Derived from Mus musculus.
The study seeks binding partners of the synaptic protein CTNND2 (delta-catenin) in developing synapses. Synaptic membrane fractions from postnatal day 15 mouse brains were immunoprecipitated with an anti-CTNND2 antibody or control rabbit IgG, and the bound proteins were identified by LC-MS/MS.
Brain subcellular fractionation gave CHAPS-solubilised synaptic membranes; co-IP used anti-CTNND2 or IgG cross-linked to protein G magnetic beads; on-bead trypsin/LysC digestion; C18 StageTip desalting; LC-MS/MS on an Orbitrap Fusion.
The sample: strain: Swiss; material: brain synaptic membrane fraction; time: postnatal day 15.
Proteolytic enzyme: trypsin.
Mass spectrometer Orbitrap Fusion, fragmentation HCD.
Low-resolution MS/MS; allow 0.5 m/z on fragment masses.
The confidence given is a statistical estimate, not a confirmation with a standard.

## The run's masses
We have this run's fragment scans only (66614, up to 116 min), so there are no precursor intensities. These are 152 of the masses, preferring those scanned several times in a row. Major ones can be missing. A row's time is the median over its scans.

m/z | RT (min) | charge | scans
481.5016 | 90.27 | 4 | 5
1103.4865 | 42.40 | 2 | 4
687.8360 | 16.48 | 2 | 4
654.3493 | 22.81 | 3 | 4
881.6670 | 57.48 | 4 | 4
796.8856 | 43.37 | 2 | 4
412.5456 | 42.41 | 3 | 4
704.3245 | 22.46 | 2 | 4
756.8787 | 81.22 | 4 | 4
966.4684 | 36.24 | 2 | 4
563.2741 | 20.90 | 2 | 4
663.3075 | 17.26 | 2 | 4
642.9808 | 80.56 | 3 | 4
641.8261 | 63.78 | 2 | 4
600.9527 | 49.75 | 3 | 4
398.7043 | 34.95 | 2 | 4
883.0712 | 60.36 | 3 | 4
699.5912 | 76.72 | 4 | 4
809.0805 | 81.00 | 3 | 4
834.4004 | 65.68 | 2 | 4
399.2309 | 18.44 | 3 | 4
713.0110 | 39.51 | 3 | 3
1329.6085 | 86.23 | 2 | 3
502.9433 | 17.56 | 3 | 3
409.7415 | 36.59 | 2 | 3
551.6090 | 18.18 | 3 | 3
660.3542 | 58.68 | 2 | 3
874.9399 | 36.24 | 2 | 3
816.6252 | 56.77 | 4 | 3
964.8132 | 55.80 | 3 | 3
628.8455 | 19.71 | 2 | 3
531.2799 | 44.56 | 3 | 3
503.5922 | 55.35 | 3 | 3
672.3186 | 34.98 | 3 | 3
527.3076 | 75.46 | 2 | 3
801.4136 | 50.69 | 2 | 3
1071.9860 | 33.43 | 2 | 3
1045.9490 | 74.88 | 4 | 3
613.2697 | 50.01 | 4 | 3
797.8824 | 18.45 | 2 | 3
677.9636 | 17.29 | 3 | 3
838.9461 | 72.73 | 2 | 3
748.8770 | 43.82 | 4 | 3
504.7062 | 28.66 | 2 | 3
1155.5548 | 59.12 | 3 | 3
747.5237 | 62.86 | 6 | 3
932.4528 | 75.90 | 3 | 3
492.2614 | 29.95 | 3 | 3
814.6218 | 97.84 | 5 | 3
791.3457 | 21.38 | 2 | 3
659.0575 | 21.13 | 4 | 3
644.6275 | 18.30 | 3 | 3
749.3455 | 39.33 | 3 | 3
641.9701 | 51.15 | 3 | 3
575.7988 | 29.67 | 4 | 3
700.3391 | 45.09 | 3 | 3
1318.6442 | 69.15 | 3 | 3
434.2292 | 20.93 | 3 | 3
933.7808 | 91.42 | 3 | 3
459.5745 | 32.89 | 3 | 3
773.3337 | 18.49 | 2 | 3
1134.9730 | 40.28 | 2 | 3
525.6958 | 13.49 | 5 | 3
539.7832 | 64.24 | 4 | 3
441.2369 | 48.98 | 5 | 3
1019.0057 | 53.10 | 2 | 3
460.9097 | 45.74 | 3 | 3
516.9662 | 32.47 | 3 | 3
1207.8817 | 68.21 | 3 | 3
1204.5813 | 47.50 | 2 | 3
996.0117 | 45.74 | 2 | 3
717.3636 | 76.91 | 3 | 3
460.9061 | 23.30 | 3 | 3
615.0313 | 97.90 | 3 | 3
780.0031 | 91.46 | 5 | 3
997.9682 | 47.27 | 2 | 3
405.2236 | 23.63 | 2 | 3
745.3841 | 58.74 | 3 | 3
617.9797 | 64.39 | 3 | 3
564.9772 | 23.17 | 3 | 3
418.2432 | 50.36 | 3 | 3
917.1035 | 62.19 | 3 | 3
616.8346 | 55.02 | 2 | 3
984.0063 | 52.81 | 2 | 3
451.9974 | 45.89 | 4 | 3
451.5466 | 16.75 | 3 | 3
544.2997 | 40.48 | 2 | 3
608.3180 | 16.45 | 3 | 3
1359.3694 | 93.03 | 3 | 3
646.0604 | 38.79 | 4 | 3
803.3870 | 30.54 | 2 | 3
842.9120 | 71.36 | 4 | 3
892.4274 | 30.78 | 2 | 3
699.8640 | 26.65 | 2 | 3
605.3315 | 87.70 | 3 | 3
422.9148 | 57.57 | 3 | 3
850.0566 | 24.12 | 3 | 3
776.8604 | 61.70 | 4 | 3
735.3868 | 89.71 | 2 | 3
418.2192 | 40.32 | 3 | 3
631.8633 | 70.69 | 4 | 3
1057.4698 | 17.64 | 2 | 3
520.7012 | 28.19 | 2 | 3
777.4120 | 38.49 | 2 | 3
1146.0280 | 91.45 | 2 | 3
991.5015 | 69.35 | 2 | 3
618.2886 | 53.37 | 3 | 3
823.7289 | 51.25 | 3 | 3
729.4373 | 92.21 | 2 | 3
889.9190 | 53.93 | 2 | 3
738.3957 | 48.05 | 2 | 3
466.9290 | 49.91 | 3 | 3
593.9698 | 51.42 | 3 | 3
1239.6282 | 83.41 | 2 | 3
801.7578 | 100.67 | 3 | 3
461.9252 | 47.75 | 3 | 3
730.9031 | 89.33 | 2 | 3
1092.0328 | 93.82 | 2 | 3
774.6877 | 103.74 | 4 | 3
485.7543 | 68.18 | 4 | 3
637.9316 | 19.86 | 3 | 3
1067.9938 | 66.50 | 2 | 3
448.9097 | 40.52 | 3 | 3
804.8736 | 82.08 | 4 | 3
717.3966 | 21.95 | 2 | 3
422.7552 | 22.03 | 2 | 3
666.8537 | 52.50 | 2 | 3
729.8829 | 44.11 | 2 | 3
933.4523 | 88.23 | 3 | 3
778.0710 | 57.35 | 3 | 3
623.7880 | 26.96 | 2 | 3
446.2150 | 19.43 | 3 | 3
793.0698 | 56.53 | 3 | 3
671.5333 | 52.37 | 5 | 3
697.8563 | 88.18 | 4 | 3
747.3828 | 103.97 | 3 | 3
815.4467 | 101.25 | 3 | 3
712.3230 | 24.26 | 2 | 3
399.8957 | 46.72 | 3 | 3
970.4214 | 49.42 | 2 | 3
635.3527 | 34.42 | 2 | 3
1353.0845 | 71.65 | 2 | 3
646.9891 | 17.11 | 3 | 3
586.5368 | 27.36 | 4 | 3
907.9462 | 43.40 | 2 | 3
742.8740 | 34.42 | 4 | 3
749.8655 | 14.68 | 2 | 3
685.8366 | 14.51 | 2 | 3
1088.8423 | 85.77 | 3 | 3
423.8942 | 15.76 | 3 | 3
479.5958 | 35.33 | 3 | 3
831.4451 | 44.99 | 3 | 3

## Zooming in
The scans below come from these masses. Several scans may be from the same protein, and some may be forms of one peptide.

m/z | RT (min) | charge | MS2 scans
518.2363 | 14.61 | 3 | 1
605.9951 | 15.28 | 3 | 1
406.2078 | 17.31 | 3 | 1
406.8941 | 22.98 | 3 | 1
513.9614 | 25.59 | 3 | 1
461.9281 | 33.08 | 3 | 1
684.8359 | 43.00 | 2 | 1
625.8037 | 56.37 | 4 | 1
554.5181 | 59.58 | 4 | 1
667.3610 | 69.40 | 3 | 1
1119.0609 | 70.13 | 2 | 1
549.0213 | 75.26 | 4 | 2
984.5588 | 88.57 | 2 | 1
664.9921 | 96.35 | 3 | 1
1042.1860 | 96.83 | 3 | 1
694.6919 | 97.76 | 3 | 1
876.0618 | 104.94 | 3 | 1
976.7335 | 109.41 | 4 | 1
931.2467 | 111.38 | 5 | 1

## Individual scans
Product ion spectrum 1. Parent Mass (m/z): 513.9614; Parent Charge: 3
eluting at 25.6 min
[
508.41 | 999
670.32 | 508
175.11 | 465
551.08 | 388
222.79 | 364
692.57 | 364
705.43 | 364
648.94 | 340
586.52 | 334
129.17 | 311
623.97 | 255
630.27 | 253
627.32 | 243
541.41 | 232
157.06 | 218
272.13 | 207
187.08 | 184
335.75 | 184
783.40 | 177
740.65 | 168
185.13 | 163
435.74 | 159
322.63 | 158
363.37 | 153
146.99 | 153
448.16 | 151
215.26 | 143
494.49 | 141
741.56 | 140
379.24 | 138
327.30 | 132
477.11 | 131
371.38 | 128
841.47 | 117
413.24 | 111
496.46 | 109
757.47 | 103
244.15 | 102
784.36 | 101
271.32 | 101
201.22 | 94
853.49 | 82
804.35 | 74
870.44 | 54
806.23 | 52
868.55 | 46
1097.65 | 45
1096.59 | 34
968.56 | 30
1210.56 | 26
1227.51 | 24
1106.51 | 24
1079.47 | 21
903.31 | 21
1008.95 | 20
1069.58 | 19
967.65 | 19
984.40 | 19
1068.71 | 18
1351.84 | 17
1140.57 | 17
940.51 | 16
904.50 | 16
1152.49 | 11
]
Fragment matches: 175.11 -> y1+, 222.79 -> y3++, 322.63 -> y5++, 757.47 -> y6+, 379.24 -> y6++, 870.44 -> y7+, 435.74 -> y7++, 692.57 -> y11++, 413.24 -> b3+, 541.41 -> b4+, 271.32 -> b4++, 670.32 -> b5+, 335.75 -> b5++, 783.40 -> b6+, 967.65 -> b8+, 1096.59 -> b9+, 157.06 -> y1-H2O+, 627.32 -> y5-NH3+, 853.49 -> y7-NH3+, 1079.47 -> b9-NH3+, 129.17 -> a1+, 784.36 -> b6+ isotope
Possible identities:
* RQQQELIAELRR (0.99)
Protein: Formin-like protein 2 (Fmnl2, A2APV2)

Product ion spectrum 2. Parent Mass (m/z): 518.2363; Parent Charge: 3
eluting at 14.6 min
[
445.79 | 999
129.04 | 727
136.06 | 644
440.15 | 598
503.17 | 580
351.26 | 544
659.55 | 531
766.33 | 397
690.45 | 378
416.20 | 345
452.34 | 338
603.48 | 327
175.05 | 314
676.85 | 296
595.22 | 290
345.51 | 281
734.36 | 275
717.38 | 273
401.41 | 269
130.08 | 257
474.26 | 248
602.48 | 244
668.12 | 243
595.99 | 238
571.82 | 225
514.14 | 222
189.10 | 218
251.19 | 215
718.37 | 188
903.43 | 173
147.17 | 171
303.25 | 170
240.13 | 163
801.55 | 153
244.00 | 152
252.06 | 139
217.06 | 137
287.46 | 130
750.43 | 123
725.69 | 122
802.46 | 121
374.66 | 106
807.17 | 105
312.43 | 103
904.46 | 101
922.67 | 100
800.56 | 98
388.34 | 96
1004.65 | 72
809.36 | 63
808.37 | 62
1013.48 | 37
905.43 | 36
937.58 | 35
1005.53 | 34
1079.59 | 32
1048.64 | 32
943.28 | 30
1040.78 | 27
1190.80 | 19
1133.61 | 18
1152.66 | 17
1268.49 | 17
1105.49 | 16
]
Fragment matches: -
Possible identities: no reliable match

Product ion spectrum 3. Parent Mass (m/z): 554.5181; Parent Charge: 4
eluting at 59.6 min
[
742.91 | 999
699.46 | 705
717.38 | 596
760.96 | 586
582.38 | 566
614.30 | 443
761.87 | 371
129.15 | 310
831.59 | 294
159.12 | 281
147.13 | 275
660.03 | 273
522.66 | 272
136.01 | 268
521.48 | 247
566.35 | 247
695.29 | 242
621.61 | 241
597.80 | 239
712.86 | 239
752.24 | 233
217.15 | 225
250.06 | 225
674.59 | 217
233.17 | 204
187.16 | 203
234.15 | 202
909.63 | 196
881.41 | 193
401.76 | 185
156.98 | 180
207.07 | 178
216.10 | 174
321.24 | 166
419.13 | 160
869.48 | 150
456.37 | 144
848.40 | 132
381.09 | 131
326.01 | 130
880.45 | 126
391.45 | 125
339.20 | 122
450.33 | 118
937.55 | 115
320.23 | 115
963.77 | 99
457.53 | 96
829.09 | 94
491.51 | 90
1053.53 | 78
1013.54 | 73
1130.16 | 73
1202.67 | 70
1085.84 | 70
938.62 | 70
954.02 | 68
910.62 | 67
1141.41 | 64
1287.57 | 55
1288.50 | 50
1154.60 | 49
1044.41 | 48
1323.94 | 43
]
Fragment matches: 147.13 -> y1+, 381.09 -> y3+, 660.03 -> y10++, 717.38 -> y11++, 760.96 -> y12++, 1044.41 -> y17++, 339.20 -> b3+, 582.38 -> b5+, 695.29 -> b6+, 1141.41 -> b10+, 129.15 -> y1-H2O+, 216.10 -> y2-H2O+, 217.15 -> y2-NH3+, 450.33 -> b4-H2O+, 880.45 -> b8-NH3+, 869.48 -> a8+
Possible identities:
* KPLENLSDEDRFMMQFSK (0.99)
Protein: Formin-like protein 2 (Fmnl2, A2APV2)

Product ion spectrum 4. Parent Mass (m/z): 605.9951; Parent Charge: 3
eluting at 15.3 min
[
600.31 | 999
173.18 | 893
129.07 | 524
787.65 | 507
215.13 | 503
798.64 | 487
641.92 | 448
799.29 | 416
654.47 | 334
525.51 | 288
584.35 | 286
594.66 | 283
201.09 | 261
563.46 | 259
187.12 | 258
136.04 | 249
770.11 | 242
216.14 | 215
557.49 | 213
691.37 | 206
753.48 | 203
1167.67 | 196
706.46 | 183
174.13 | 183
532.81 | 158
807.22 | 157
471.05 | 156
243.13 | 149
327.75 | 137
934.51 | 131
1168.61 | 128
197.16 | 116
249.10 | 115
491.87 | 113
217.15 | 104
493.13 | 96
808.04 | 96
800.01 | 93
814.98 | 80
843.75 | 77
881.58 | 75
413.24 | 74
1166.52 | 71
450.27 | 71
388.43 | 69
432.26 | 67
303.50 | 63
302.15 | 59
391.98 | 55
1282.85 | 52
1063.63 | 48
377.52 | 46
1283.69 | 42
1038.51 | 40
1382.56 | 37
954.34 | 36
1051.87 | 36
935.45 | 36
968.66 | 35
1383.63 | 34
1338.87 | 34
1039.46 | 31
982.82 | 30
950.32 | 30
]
Fragment matches: 654.47 -> y5+, 327.75 -> y5++, 753.48 -> y6+, 377.52 -> y6++, 881.58 -> y7+, 982.82 -> y8+, 491.87 -> y8++, 1167.67 -> y10+, 584.35 -> y10++, 1282.85 -> y11+, 641.92 -> y11++, 471.05 -> y12+++, 787.65 -> y13++, 525.51 -> y13+++, 243.13 -> b2+, 1063.63 -> b9+, 129.07 -> y1-H2O+, 432.26 -> y7-H2O++, 215.13 -> a2+, 600.31 -> prec-H2O+++, 136.04 -> imm Y, 1168.61 -> y10+ isotope, 1283.69 -> y11+ isotope
Possible identities:
* EIYKDANTQVHTLRK (0.99)
Protein: Formin-like protein 2 (Fmnl2, A2APV2)

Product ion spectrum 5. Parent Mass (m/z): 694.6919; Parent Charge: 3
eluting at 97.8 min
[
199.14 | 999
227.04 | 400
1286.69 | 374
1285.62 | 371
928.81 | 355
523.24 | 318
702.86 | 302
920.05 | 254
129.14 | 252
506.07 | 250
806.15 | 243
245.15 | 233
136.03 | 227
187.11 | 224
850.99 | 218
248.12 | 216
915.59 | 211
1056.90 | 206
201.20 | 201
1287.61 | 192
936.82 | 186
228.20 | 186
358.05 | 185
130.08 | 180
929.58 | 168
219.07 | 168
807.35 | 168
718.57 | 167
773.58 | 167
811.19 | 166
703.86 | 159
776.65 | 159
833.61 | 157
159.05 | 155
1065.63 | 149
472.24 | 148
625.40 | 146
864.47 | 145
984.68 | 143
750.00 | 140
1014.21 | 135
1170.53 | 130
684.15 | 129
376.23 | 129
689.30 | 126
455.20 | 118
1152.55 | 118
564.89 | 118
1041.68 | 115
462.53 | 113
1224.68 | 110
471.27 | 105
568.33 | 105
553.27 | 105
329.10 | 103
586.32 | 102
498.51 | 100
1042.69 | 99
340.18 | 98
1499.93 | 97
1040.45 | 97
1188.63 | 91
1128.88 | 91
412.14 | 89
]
Fragment matches: 248.12 -> y2+, 376.23 -> y3+, 523.24 -> y4+, 1170.53 -> y9+, 1285.62 -> y10+, 462.53 -> y11+++, 750.00 -> y12++, 928.81 -> y15++, 227.04 -> b2+, 471.27 -> b4+, 1188.63 -> b10+, 129.14 -> y1-H2O+, 199.14 -> a2+, 1041.68 -> y8+ or b9+, 1286.69 -> y10+ isotope
Possible identities:
* ILEDLNVDEFEEIFKTK (0.99)
Protein: Formin-like protein 2 (Fmnl2, A2APV2)

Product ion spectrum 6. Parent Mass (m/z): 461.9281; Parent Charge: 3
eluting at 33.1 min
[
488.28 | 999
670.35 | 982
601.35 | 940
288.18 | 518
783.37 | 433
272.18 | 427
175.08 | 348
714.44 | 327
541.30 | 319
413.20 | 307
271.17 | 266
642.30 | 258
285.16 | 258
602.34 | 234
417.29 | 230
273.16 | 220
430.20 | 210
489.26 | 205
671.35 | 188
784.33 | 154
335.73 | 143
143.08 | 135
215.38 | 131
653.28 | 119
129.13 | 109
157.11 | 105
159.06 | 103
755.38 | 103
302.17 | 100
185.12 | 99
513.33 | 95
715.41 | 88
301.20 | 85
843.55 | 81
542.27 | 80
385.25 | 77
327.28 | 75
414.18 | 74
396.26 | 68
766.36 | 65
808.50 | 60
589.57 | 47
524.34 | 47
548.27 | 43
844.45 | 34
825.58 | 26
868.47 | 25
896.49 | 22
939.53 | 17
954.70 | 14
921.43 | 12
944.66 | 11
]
Against scan 1, the neutral mass is about 156.10 Da lighter. The peaks in common include that scan's b3+, b4+, b5+, b5++, b6+ and y1+. Moved by the same mass, divided by the ion's charge: scan 1's y6+ to 601.35 (y5+ here), y6++ to 301.20 (y5++ here), y7+ to 714.44 (y6+ here).
Fragment matches: 175.08 -> y1+, 288.18 -> y2+, 417.29 -> y3+, 488.28 -> y4+, 601.35 -> y5+, 301.20 -> y5++, 714.44 -> y6+, 843.55 -> y7+, 285.16 -> b2+, 143.08 -> b2++, 413.20 -> b3+, 541.30 -> b4+, 670.35 -> b5+, 335.73 -> b5++, 783.37 -> b6+, 896.49 -> b7+, 157.11 -> y1-H2O+, 396.26 -> b3-NH3+, 524.34 -> b4-NH3+, 653.28 -> b5-NH3+, 766.36 -> b6-NH3+, 129.13 -> a1+, 385.25 -> a3+, 271.17 -> y2-NH3+ or b4++, 414.18 -> b3+ isotope, 489.26 -> y4+ isotope, 542.27 -> b4+ isotope, 602.34 -> y5+ isotope, 671.35 -> b5+ isotope, 715.41 -> y6+ isotope, 784.33 -> b6+ isotope, 844.45 -> y7+ isotope
Possible identities:
* RQQQELIAELR (0.99)
Protein: Formin-like protein 2 (Fmnl2, A2APV2)

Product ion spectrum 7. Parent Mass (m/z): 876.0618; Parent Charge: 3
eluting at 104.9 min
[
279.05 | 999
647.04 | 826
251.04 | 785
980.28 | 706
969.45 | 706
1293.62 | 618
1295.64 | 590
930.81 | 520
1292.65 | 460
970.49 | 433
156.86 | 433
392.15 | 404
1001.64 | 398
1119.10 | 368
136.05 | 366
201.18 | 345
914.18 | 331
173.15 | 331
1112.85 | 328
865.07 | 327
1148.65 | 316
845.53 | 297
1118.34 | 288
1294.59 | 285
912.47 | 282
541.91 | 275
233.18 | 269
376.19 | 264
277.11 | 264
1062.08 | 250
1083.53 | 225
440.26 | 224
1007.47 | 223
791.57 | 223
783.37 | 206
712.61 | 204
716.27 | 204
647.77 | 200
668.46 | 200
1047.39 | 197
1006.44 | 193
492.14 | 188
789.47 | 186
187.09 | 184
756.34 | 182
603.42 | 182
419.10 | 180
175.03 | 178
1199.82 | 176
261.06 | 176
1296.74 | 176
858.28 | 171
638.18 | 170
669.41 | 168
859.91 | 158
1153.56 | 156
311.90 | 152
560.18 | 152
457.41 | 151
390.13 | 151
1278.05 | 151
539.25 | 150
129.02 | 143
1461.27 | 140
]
Fragment matches: 175.03 -> y1+, 419.10 -> y3+, 783.37 -> y6+, 912.47 -> y7+, 969.45 -> y8+, 541.91 -> y9++, 1292.65 -> y11+, 647.04 -> y11++, 712.61 -> y12++, 756.34 -> y13++, 865.07 -> y15++, 930.81 -> y16++, 980.28 -> y17++, 1118.34 -> y19++, 279.05 -> b2+, 392.15 -> b3+, 539.25 -> b4+, 716.27 -> b12++, 858.28 -> b15++, 261.06 -> b2-H2O+, 251.04 -> a2+, 136.05 -> imm Y, 970.49 -> y8+ isotope
Possible identities:
* DYIFEVMDCSMPLIGEHQVEDR (0.99)
Protein: Synapsin-2 (Syn2, Q64332)

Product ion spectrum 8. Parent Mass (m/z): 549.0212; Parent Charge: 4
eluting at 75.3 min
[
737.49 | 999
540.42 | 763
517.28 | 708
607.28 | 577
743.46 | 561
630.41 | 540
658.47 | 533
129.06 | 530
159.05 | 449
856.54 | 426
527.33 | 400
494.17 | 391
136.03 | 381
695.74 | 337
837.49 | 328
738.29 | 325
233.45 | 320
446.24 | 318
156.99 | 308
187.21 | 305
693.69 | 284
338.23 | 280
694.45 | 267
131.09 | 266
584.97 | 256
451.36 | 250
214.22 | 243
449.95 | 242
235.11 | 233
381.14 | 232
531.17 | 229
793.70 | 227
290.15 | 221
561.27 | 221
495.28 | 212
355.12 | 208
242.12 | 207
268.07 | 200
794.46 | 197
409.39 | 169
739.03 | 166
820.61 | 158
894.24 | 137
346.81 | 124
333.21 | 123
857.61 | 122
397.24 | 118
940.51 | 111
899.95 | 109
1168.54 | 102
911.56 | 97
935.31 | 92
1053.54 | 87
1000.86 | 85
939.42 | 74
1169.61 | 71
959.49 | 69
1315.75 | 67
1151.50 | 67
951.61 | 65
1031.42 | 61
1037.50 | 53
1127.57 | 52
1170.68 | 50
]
Fragment matches: 333.21 -> y3+, 268.07 -> y5++, 939.42 -> y8+, 1053.54 -> y9+, 527.33 -> y9++, 1168.54 -> y10+, 584.97 -> y10++, 1315.75 -> y11+, 658.47 -> y11++, 737.49 -> y13++, 793.70 -> y14++, 381.14 -> b4+, 494.17 -> b5+, 607.28 -> b6+, 959.49 -> b18++, 129.06 -> y1-H2O+, 1151.50 -> y10-NH3+, 693.69 -> y12++ or y18+++, 1169.61 -> y10+ isotope
Possible identities:
* GGHEIILSAFDNFKEVCGEK (0.99)
Protein: Formin-like protein 2 (Fmnl2, A2APV2)

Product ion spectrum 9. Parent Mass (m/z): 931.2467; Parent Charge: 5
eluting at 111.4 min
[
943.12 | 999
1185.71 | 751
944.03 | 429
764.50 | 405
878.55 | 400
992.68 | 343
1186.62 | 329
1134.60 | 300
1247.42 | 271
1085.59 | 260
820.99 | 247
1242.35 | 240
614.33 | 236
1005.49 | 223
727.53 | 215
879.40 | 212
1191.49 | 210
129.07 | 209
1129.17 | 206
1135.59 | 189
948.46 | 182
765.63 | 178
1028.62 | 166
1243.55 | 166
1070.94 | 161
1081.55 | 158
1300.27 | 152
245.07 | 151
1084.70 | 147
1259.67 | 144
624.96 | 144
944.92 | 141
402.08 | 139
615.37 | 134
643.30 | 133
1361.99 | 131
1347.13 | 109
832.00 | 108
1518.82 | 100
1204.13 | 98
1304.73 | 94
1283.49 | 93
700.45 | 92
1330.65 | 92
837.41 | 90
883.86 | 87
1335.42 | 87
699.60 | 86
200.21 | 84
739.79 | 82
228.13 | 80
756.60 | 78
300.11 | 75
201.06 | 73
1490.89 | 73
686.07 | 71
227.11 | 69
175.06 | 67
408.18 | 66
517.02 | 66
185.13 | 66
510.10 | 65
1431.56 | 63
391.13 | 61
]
Fragment matches: 402.08 -> y3+, 614.33 -> y5+, 727.53 -> y6+, 1134.60 -> y9+, 1005.49 -> y16++, 1070.94 -> y17++, 1185.71 -> y19++, 1242.35 -> y20++, 1304.73 -> y33+++, 643.30 -> b6+, 837.41 -> b8+, 1081.55 -> b10+, 764.50 -> b14++, 820.99 -> b15++, 878.55 -> b16++, 943.12 -> b17++, 992.68 -> b18++, 1135.59 -> y9+ isotope
Possible identities:
* SSKPKDPPPFEGMEIDEVANINDMDEYIELLYEDIPDKVR selected as M+1 (0.65)
* SSKPKDPPPFEGMEIDEVAN[+0.9840]INDMDEYIELLYEDIPDKVR (0.10)
The extra dalton could be deamidation or an isotope peak.
Protein: Kinesin-associated protein 3 (Kifap3, P70188), if the peptide is right

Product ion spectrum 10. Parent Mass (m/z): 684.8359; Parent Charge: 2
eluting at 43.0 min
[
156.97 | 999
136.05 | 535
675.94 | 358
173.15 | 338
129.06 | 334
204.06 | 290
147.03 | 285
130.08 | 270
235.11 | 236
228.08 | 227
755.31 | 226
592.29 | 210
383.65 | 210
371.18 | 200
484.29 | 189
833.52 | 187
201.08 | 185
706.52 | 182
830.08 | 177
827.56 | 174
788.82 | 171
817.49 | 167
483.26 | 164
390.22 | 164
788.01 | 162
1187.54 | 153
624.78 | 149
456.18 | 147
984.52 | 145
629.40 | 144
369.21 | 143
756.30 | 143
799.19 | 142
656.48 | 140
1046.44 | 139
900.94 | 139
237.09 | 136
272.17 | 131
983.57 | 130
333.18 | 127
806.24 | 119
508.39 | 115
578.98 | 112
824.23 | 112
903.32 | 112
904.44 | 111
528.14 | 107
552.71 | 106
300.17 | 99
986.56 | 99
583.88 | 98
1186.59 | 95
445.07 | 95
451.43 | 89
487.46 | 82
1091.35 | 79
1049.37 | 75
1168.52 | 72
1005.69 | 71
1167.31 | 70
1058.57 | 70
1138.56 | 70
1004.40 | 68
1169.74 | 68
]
Fragment matches: 147.03 -> y1+, 204.06 -> y2+, 333.18 -> y3+, 592.29 -> y6+, 755.31 -> y7+, 983.57 -> y9+, 129.06 -> y1-H2O+, 369.21 -> b4-NH3+, 483.26 -> b5-H2O+, 484.29 -> b5-NH3+, 675.94 -> prec-H2O++, 136.05 -> imm Y, 756.30 -> y7+ isotope
Possible identities:
* QGSLDIYSTAEGK (0.99)
Protein: SHC-transforming protein 3 (Shc3, Q61120)

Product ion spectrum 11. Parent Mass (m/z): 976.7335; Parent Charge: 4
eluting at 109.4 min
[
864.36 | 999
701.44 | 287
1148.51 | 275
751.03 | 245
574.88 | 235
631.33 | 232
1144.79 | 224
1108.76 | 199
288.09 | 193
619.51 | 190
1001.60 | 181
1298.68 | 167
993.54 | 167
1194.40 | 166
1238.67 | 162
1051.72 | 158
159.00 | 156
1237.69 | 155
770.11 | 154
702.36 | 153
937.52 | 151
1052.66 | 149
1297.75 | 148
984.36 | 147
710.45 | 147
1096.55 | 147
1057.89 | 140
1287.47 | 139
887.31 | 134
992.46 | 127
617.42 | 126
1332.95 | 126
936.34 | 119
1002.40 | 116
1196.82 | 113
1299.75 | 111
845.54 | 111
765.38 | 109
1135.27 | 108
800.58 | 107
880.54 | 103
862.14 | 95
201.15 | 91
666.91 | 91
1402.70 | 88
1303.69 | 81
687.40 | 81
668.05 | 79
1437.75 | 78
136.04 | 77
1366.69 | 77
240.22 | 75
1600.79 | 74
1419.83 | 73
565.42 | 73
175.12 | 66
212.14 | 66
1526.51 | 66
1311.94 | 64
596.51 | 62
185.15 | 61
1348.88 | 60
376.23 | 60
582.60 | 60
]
Fragment matches: 175.12 -> y1+, 288.09 -> y2+, 765.38 -> y6+, 880.54 -> y7+, 993.54 -> y8+, 1237.69 -> y10+, 619.51 -> y10++, 1366.69 -> y11+, 1437.75 -> y12+, 770.11 -> y13++, 937.52 -> y16++, 1001.60 -> y17++, 1108.76 -> y19++, 1148.51 -> b9+, 574.88 -> b9++, 631.33 -> b10++, 666.91 -> b11++, 710.45 -> b12++, 1348.88 -> y11-H2O+, 992.46 -> y17-H2O++, 1135.27 -> y20-H2O++, 212.14 -> b2-NH3+, 1402.70 -> b12-NH3+, 1600.79 -> b14-NH3+, 201.15 -> a2+, 887.31 -> b7-H2O+ or y15++, 136.04 -> imm Y
Possible identities:
* VENHYDFQDIASVVALTQTYATAEPFIDAKYDIR (0.99)
Protein: Synapsin-2 (Syn2, Q64332)

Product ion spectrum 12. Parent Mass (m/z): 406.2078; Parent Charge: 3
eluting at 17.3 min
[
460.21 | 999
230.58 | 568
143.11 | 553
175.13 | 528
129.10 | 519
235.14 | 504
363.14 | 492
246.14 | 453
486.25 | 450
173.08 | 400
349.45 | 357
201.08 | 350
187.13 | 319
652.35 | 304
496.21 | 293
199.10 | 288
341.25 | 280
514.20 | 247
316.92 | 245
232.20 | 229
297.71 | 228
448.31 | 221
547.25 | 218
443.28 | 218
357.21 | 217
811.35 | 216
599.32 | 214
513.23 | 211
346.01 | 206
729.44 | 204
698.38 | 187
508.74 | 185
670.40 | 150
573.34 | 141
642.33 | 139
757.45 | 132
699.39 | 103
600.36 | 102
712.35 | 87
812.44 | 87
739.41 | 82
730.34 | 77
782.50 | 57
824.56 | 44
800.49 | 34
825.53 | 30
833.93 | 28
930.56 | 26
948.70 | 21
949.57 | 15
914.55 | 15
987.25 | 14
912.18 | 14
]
Fragment matches: 175.13 -> y1+, 232.20 -> y2+, 363.14 -> y3+, 460.21 -> y4+, 230.58 -> y4++, 547.25 -> y5+, 508.74 -> y9++, 201.08 -> b2+, 357.21 -> b3+, 486.25 -> b4+, 670.40 -> b6+, 757.45 -> b7+, 443.28 -> y4-NH3+, 652.35 -> b6-H2O+, 173.08 -> a2+, 513.23 -> b10-NH3++ or b10-H2O++
Possible identities:
* SLREPSSPMGR (0.99)
Protein: DENN domain-containing protein 4B (Dennd4b, Q3U1Y4)

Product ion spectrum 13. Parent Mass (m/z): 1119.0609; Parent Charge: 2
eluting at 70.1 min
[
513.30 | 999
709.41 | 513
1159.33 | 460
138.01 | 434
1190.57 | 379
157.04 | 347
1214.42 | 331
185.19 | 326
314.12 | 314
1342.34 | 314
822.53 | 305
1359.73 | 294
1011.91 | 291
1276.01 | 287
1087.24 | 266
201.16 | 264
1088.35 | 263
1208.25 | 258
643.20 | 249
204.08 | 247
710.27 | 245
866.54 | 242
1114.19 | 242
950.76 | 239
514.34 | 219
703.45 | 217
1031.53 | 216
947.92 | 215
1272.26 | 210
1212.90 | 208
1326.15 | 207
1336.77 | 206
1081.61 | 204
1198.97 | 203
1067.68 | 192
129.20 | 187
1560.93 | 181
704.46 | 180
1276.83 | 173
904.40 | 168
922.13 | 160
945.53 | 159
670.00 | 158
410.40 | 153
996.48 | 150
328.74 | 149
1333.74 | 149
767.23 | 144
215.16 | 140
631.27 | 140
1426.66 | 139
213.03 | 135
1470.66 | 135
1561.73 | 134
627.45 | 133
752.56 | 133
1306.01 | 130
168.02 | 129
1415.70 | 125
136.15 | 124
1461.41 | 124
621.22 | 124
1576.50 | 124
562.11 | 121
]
Fragment matches: 513.30 -> y5+, 709.41 -> y7+, 822.53 -> y8+, 1560.93 -> y15+, 201.16 -> b2+, 314.12 -> b3+, 1031.53 -> b9+, 1415.70 -> b13+, 157.04 -> y1-H2O+, 514.34 -> y5+ isotope, 710.27 -> y7+ isotope
Possible identities:
* AELFESPQEQQGALPVPGPSR (0.90)
Protein: DENN domain-containing protein 4B (Dennd4b, Q3U1Y4)

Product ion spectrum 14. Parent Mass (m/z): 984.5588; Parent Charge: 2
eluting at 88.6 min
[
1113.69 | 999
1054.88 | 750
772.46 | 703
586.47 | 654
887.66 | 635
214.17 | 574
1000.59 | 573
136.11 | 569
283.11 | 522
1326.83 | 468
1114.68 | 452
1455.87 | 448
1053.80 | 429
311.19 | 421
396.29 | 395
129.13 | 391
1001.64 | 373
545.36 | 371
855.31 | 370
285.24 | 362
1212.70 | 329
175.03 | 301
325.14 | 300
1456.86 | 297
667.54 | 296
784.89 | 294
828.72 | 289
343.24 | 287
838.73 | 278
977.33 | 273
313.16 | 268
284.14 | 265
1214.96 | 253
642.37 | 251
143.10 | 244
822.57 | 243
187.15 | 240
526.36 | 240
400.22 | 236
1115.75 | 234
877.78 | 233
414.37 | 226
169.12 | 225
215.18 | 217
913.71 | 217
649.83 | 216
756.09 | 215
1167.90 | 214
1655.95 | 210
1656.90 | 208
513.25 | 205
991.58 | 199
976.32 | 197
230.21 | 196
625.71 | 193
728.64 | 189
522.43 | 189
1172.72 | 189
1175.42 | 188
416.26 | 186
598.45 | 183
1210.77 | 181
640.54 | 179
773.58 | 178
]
Fragment matches: 175.03 -> y1+, 416.26 -> y3+, 545.36 -> y4+, 772.46 -> y6+, 887.66 -> y7+, 1000.59 -> y8+, 1113.69 -> y9+, 1212.70 -> y10+, 1326.83 -> y11+, 1455.87 -> y12+, 728.64 -> y12++, 784.89 -> y13++, 1655.95 -> y14+, 828.72 -> y14++, 913.71 -> y16++, 143.10 -> b2+, 214.17 -> b3+, 313.16 -> b4+, 400.22 -> b5+, 513.25 -> b6+, 642.37 -> b7+, 285.24 -> y2-H2O+ or a4+, 773.58 -> y6+ isotope, 1001.64 -> y8+ isotope, 1114.68 -> y9+ isotope, 1456.86 -> y12+ isotope, 1656.90 -> y14+ isotope
Possible identities:
* AAAVSLENVLLDVKELQR (0.99)
Protein: Formin-like protein 2 (Fmnl2, A2APV2)

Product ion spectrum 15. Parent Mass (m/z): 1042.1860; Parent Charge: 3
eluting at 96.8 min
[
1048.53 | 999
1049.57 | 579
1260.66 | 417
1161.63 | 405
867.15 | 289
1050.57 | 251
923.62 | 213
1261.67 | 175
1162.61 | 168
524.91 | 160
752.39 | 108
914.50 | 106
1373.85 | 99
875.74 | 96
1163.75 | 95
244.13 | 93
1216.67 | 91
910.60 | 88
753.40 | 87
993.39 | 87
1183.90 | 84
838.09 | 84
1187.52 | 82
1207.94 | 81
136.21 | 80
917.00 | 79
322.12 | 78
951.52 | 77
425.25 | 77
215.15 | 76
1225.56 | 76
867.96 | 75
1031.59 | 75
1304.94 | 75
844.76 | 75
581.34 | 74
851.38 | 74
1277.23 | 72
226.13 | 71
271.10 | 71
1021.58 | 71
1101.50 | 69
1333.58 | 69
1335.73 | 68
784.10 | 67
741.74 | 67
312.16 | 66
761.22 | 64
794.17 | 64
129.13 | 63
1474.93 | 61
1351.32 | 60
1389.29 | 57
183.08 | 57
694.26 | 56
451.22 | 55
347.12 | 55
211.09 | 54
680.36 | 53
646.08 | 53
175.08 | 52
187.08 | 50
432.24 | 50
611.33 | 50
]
Fragment matches: 175.08 -> y1+, 322.12 -> y2+, 451.22 -> y3+, 226.13 -> y3++, 752.39 -> y6+, 951.52 -> y8+, 1048.53 -> y9+, 524.91 -> y9++, 1161.63 -> y10+, 581.34 -> y10++, 1260.66 -> y11+, 1373.85 -> y12+, 1389.29 -> y25++, 347.12 -> b4+, 680.36 -> b7+, 1021.58 -> b10+, 611.33 -> b12++, 875.74 -> b17++, 1031.59 -> y9-NH3+, 914.50 -> y16-H2O++, 867.15 -> b17-H2O++, 432.24 -> a5+, 993.39 -> a10+, 923.62 -> y16++ or b18-H2O++, 136.21 -> imm Y, 1049.57 -> y9+ isotope, 1162.61 -> y10+ isotope, 1261.67 -> y11+ isotope
Possible identities:
* GTGMIGYFGHSLGQDQTIVLPAQGMIEFR selected as M+1 (0.99)
Protein: Purine-rich element-binding protein gamma (Purg, Q8R4E6)

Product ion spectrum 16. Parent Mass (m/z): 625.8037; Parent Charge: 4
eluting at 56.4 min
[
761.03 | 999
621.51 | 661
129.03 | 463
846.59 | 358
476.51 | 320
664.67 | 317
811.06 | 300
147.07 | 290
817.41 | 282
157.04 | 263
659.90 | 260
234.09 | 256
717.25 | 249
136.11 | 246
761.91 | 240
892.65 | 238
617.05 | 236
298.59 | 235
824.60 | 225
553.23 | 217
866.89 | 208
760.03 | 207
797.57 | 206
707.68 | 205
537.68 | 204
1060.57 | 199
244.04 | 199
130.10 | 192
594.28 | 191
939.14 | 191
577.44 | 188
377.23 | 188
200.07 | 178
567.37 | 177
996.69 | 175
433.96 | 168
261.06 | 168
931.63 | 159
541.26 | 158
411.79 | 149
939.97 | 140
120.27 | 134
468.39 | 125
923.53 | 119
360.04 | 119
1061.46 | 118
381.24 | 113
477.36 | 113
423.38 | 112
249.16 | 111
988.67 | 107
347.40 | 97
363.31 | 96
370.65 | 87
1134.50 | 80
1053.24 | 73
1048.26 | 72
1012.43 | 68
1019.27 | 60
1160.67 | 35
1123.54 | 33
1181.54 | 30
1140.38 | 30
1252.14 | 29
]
Against scan 3, this peptide measures about 285.14 Da heavier. Recurring here: scan 3's y1+, y3+, y10++, y11++ and y12++.
Fragment matches: 147.07 -> y1+, 234.09 -> y2+, 381.24 -> y3+, 659.90 -> y10++, 717.25 -> y11++, 761.03 -> y12++, 817.41 -> y13++, 939.14 -> y15++, 377.23 -> b6++, 476.51 -> b12+++, 996.69 -> b16++, 1060.57 -> b17++, 707.68 -> b17+++, 1134.50 -> b18++, 129.03 -> y1-H2O+, 577.44 -> b14+++ or y14-H2O+++, 621.51 -> prec-H2O++++, 120.27 -> imm F
Possible identities:
* ERKPLENLSDEDRFMMQFSK (0.99)
Protein: Formin-like protein 2 (Fmnl2, A2APV2)

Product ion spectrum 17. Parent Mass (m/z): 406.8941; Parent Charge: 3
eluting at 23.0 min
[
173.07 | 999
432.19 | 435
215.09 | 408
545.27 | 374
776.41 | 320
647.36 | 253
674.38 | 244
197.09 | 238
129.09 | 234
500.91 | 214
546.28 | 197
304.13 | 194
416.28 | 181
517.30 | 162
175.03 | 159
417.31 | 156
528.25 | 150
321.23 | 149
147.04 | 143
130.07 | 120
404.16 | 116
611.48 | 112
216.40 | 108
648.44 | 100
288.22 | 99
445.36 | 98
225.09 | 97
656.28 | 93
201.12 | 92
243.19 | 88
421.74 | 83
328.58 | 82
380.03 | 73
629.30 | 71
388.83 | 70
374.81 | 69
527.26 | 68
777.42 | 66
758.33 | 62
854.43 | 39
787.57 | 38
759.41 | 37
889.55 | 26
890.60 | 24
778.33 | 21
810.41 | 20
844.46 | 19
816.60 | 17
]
Fragment matches: 175.03 -> y1+, 545.27 -> y4+, 304.13 -> b3+, 674.38 -> b6+, 527.26 -> y4-H2O+, 528.25 -> y4-NH3+, 656.28 -> b6-H2O+, 404.16 -> a4+, 432.19 -> y3+ or b4+
Possible identities:
* ESSKEIIEKR (0.80)
* ESSIKTIGDLR (0.05)
More than one peptide fits the precursor and some of the fragments.
Protein: Zinc finger protein 3 (Zfp3, Q8BLB0), if the peptide is right

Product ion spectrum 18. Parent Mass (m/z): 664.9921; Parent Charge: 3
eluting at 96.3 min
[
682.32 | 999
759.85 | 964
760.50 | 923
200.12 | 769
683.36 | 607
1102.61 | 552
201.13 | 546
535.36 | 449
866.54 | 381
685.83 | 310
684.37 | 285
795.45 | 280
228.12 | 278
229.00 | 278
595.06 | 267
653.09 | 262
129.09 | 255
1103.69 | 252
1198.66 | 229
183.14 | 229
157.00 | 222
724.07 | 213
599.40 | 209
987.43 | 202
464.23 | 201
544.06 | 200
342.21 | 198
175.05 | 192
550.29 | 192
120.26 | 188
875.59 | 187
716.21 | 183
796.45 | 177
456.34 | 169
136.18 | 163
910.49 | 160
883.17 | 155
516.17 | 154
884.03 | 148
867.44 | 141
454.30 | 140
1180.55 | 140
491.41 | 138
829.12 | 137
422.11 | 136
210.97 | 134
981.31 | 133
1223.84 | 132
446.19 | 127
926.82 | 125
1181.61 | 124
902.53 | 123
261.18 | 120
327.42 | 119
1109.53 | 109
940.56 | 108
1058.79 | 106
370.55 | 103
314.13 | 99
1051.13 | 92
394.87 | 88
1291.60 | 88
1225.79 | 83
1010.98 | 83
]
Fragment matches: 175.05 -> y1+, 464.23 -> y4+, 535.36 -> y5+, 682.32 -> y6+, 795.45 -> y7+, 866.54 -> y8+, 759.85 -> y14++, 883.17 -> y16++, 1198.66 -> b11+, 228.12 -> y2-H2O+, 446.19 -> y4-H2O+, 491.41 -> b9-H2O++, 1109.53 -> b10-H2O+, 1180.55 -> b11-H2O+, 120.26 -> imm F, 796.45 -> y7+ isotope, 867.44 -> y8+ isotope, 1181.61 -> b11-H2O+ isotope
Possible identities:
* EVMDPREAAQAIFASMAR (0.90)
Protein: Vang-like protein 2 (Vangl2, Q91ZD4)

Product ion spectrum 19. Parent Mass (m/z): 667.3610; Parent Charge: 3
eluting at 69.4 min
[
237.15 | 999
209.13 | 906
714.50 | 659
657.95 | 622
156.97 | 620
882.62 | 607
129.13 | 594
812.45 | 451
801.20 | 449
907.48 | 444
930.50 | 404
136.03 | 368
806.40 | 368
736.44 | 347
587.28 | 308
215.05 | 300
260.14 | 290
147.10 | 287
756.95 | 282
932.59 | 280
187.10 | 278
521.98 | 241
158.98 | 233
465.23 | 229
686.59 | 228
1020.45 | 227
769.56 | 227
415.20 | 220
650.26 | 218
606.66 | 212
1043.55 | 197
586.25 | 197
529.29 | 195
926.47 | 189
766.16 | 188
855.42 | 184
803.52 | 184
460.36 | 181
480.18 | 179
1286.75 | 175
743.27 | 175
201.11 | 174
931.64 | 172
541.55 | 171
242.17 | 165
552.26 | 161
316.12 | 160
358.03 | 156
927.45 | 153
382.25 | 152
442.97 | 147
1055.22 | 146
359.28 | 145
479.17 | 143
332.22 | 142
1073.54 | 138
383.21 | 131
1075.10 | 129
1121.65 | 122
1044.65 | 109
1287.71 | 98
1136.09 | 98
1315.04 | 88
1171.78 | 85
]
Fragment matches: 147.10 -> y1+, 260.14 -> y2+, 460.36 -> y4+, 686.59 -> y6+, 930.50 -> y8+, 1043.55 -> y9+, 1171.78 -> y11+, 1286.75 -> y12+, 736.44 -> y14++, 801.20 -> y15++, 882.62 -> y16++, 237.15 -> b2+, 529.29 -> b4+, 415.20 -> b7++, 479.17 -> b9++, 657.95 -> b12++, 129.13 -> y1-H2O+, 242.17 -> y2-H2O+, 382.25 -> b3-H2O+, 209.13 -> a2+, 586.25 -> b5+ or y11++, 714.50 -> b13++ or b6+, 812.45 -> b15-H2O++ or b7-NH3+, 136.03 -> imm Y, 931.64 -> y8+ isotope, 1044.65 -> y9+ isotope, 1287.71 -> y12+ isotope
Possible identities:
* HVYEGKDGAIEDIITVLK (0.99)
Protein: a variant or close relative of Formin-like protein 2 (Fmnl2, A2APV2)

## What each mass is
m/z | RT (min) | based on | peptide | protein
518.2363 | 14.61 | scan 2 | unlabelled | -
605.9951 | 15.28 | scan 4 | EIYKDANTQVHTLRK | Fmnl2
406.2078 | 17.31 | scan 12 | SLREPSSPMGR | Dennd4b
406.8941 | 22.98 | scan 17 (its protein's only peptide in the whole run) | ESSKEIIEKR (uncertain) | Zfp3, if the peptide is right (rests on one peptide)
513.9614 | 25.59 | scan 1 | RQQQELIAELRR | Fmnl2
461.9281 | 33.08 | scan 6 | RQQQELIAELR | Fmnl2
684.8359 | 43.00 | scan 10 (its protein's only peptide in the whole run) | QGSLDIYSTAEGK | Shc3 (rests on one peptide)
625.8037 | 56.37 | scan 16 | ERKPLENLSDEDRFMMQFSK | Fmnl2
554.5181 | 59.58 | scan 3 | KPLENLSDEDRFMMQFSK | Fmnl2
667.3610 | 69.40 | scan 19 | HVYEGKDGAIEDIITVLK | a variant or close relative of Fmnl2
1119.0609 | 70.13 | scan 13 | AELFESPQEQQGALPVPGPSR | Dennd4b
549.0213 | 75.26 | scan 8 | GGHEIILSAFDNFKEVCGEK | Fmnl2
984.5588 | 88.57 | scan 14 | AAAVSLENVLLDVKELQR | Fmnl2
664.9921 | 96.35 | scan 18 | EVMDPREAAQAIFASMAR | Vangl2
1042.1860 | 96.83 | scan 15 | GTGMIGYFGHSLGQDQTIVLPAQGMIEFR selected as M+1 | Purg
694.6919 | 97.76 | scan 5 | ILEDLNVDEFEEIFKTK | Fmnl2
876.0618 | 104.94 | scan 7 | DYIFEVMDCSMPLIGEHQVEDR | Syn2
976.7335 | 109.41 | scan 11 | VENHYDFQDIASVVALTQTYATAEPFIDAKYDIR | Syn2
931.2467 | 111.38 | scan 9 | SSKPKDPPPFEGMEIDEVANINDMDEYIELLYEDIPDKVR selected as M+1 (uncertain) | Kifap3, if the peptide is right

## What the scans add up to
- Scans 1, 3, 4, 5, 6, 8, 14, 16 and 19: 9 peptides of Formin-like protein 2 (Fmnl2, A2APV2) or of its close relatives.
- Scans 7 and 11: 2 peptides of Synapsin-2 (Syn2, Q64332). These scans cover residues 283-316 and 383-404 of its 586 residues.
- Scans 12 and 13: 2 peptides of DENN domain-containing protein 4B (Dennd4b, Q3U1Y4). These scans cover residues 711-731 and 945-955 of its 1499 residues.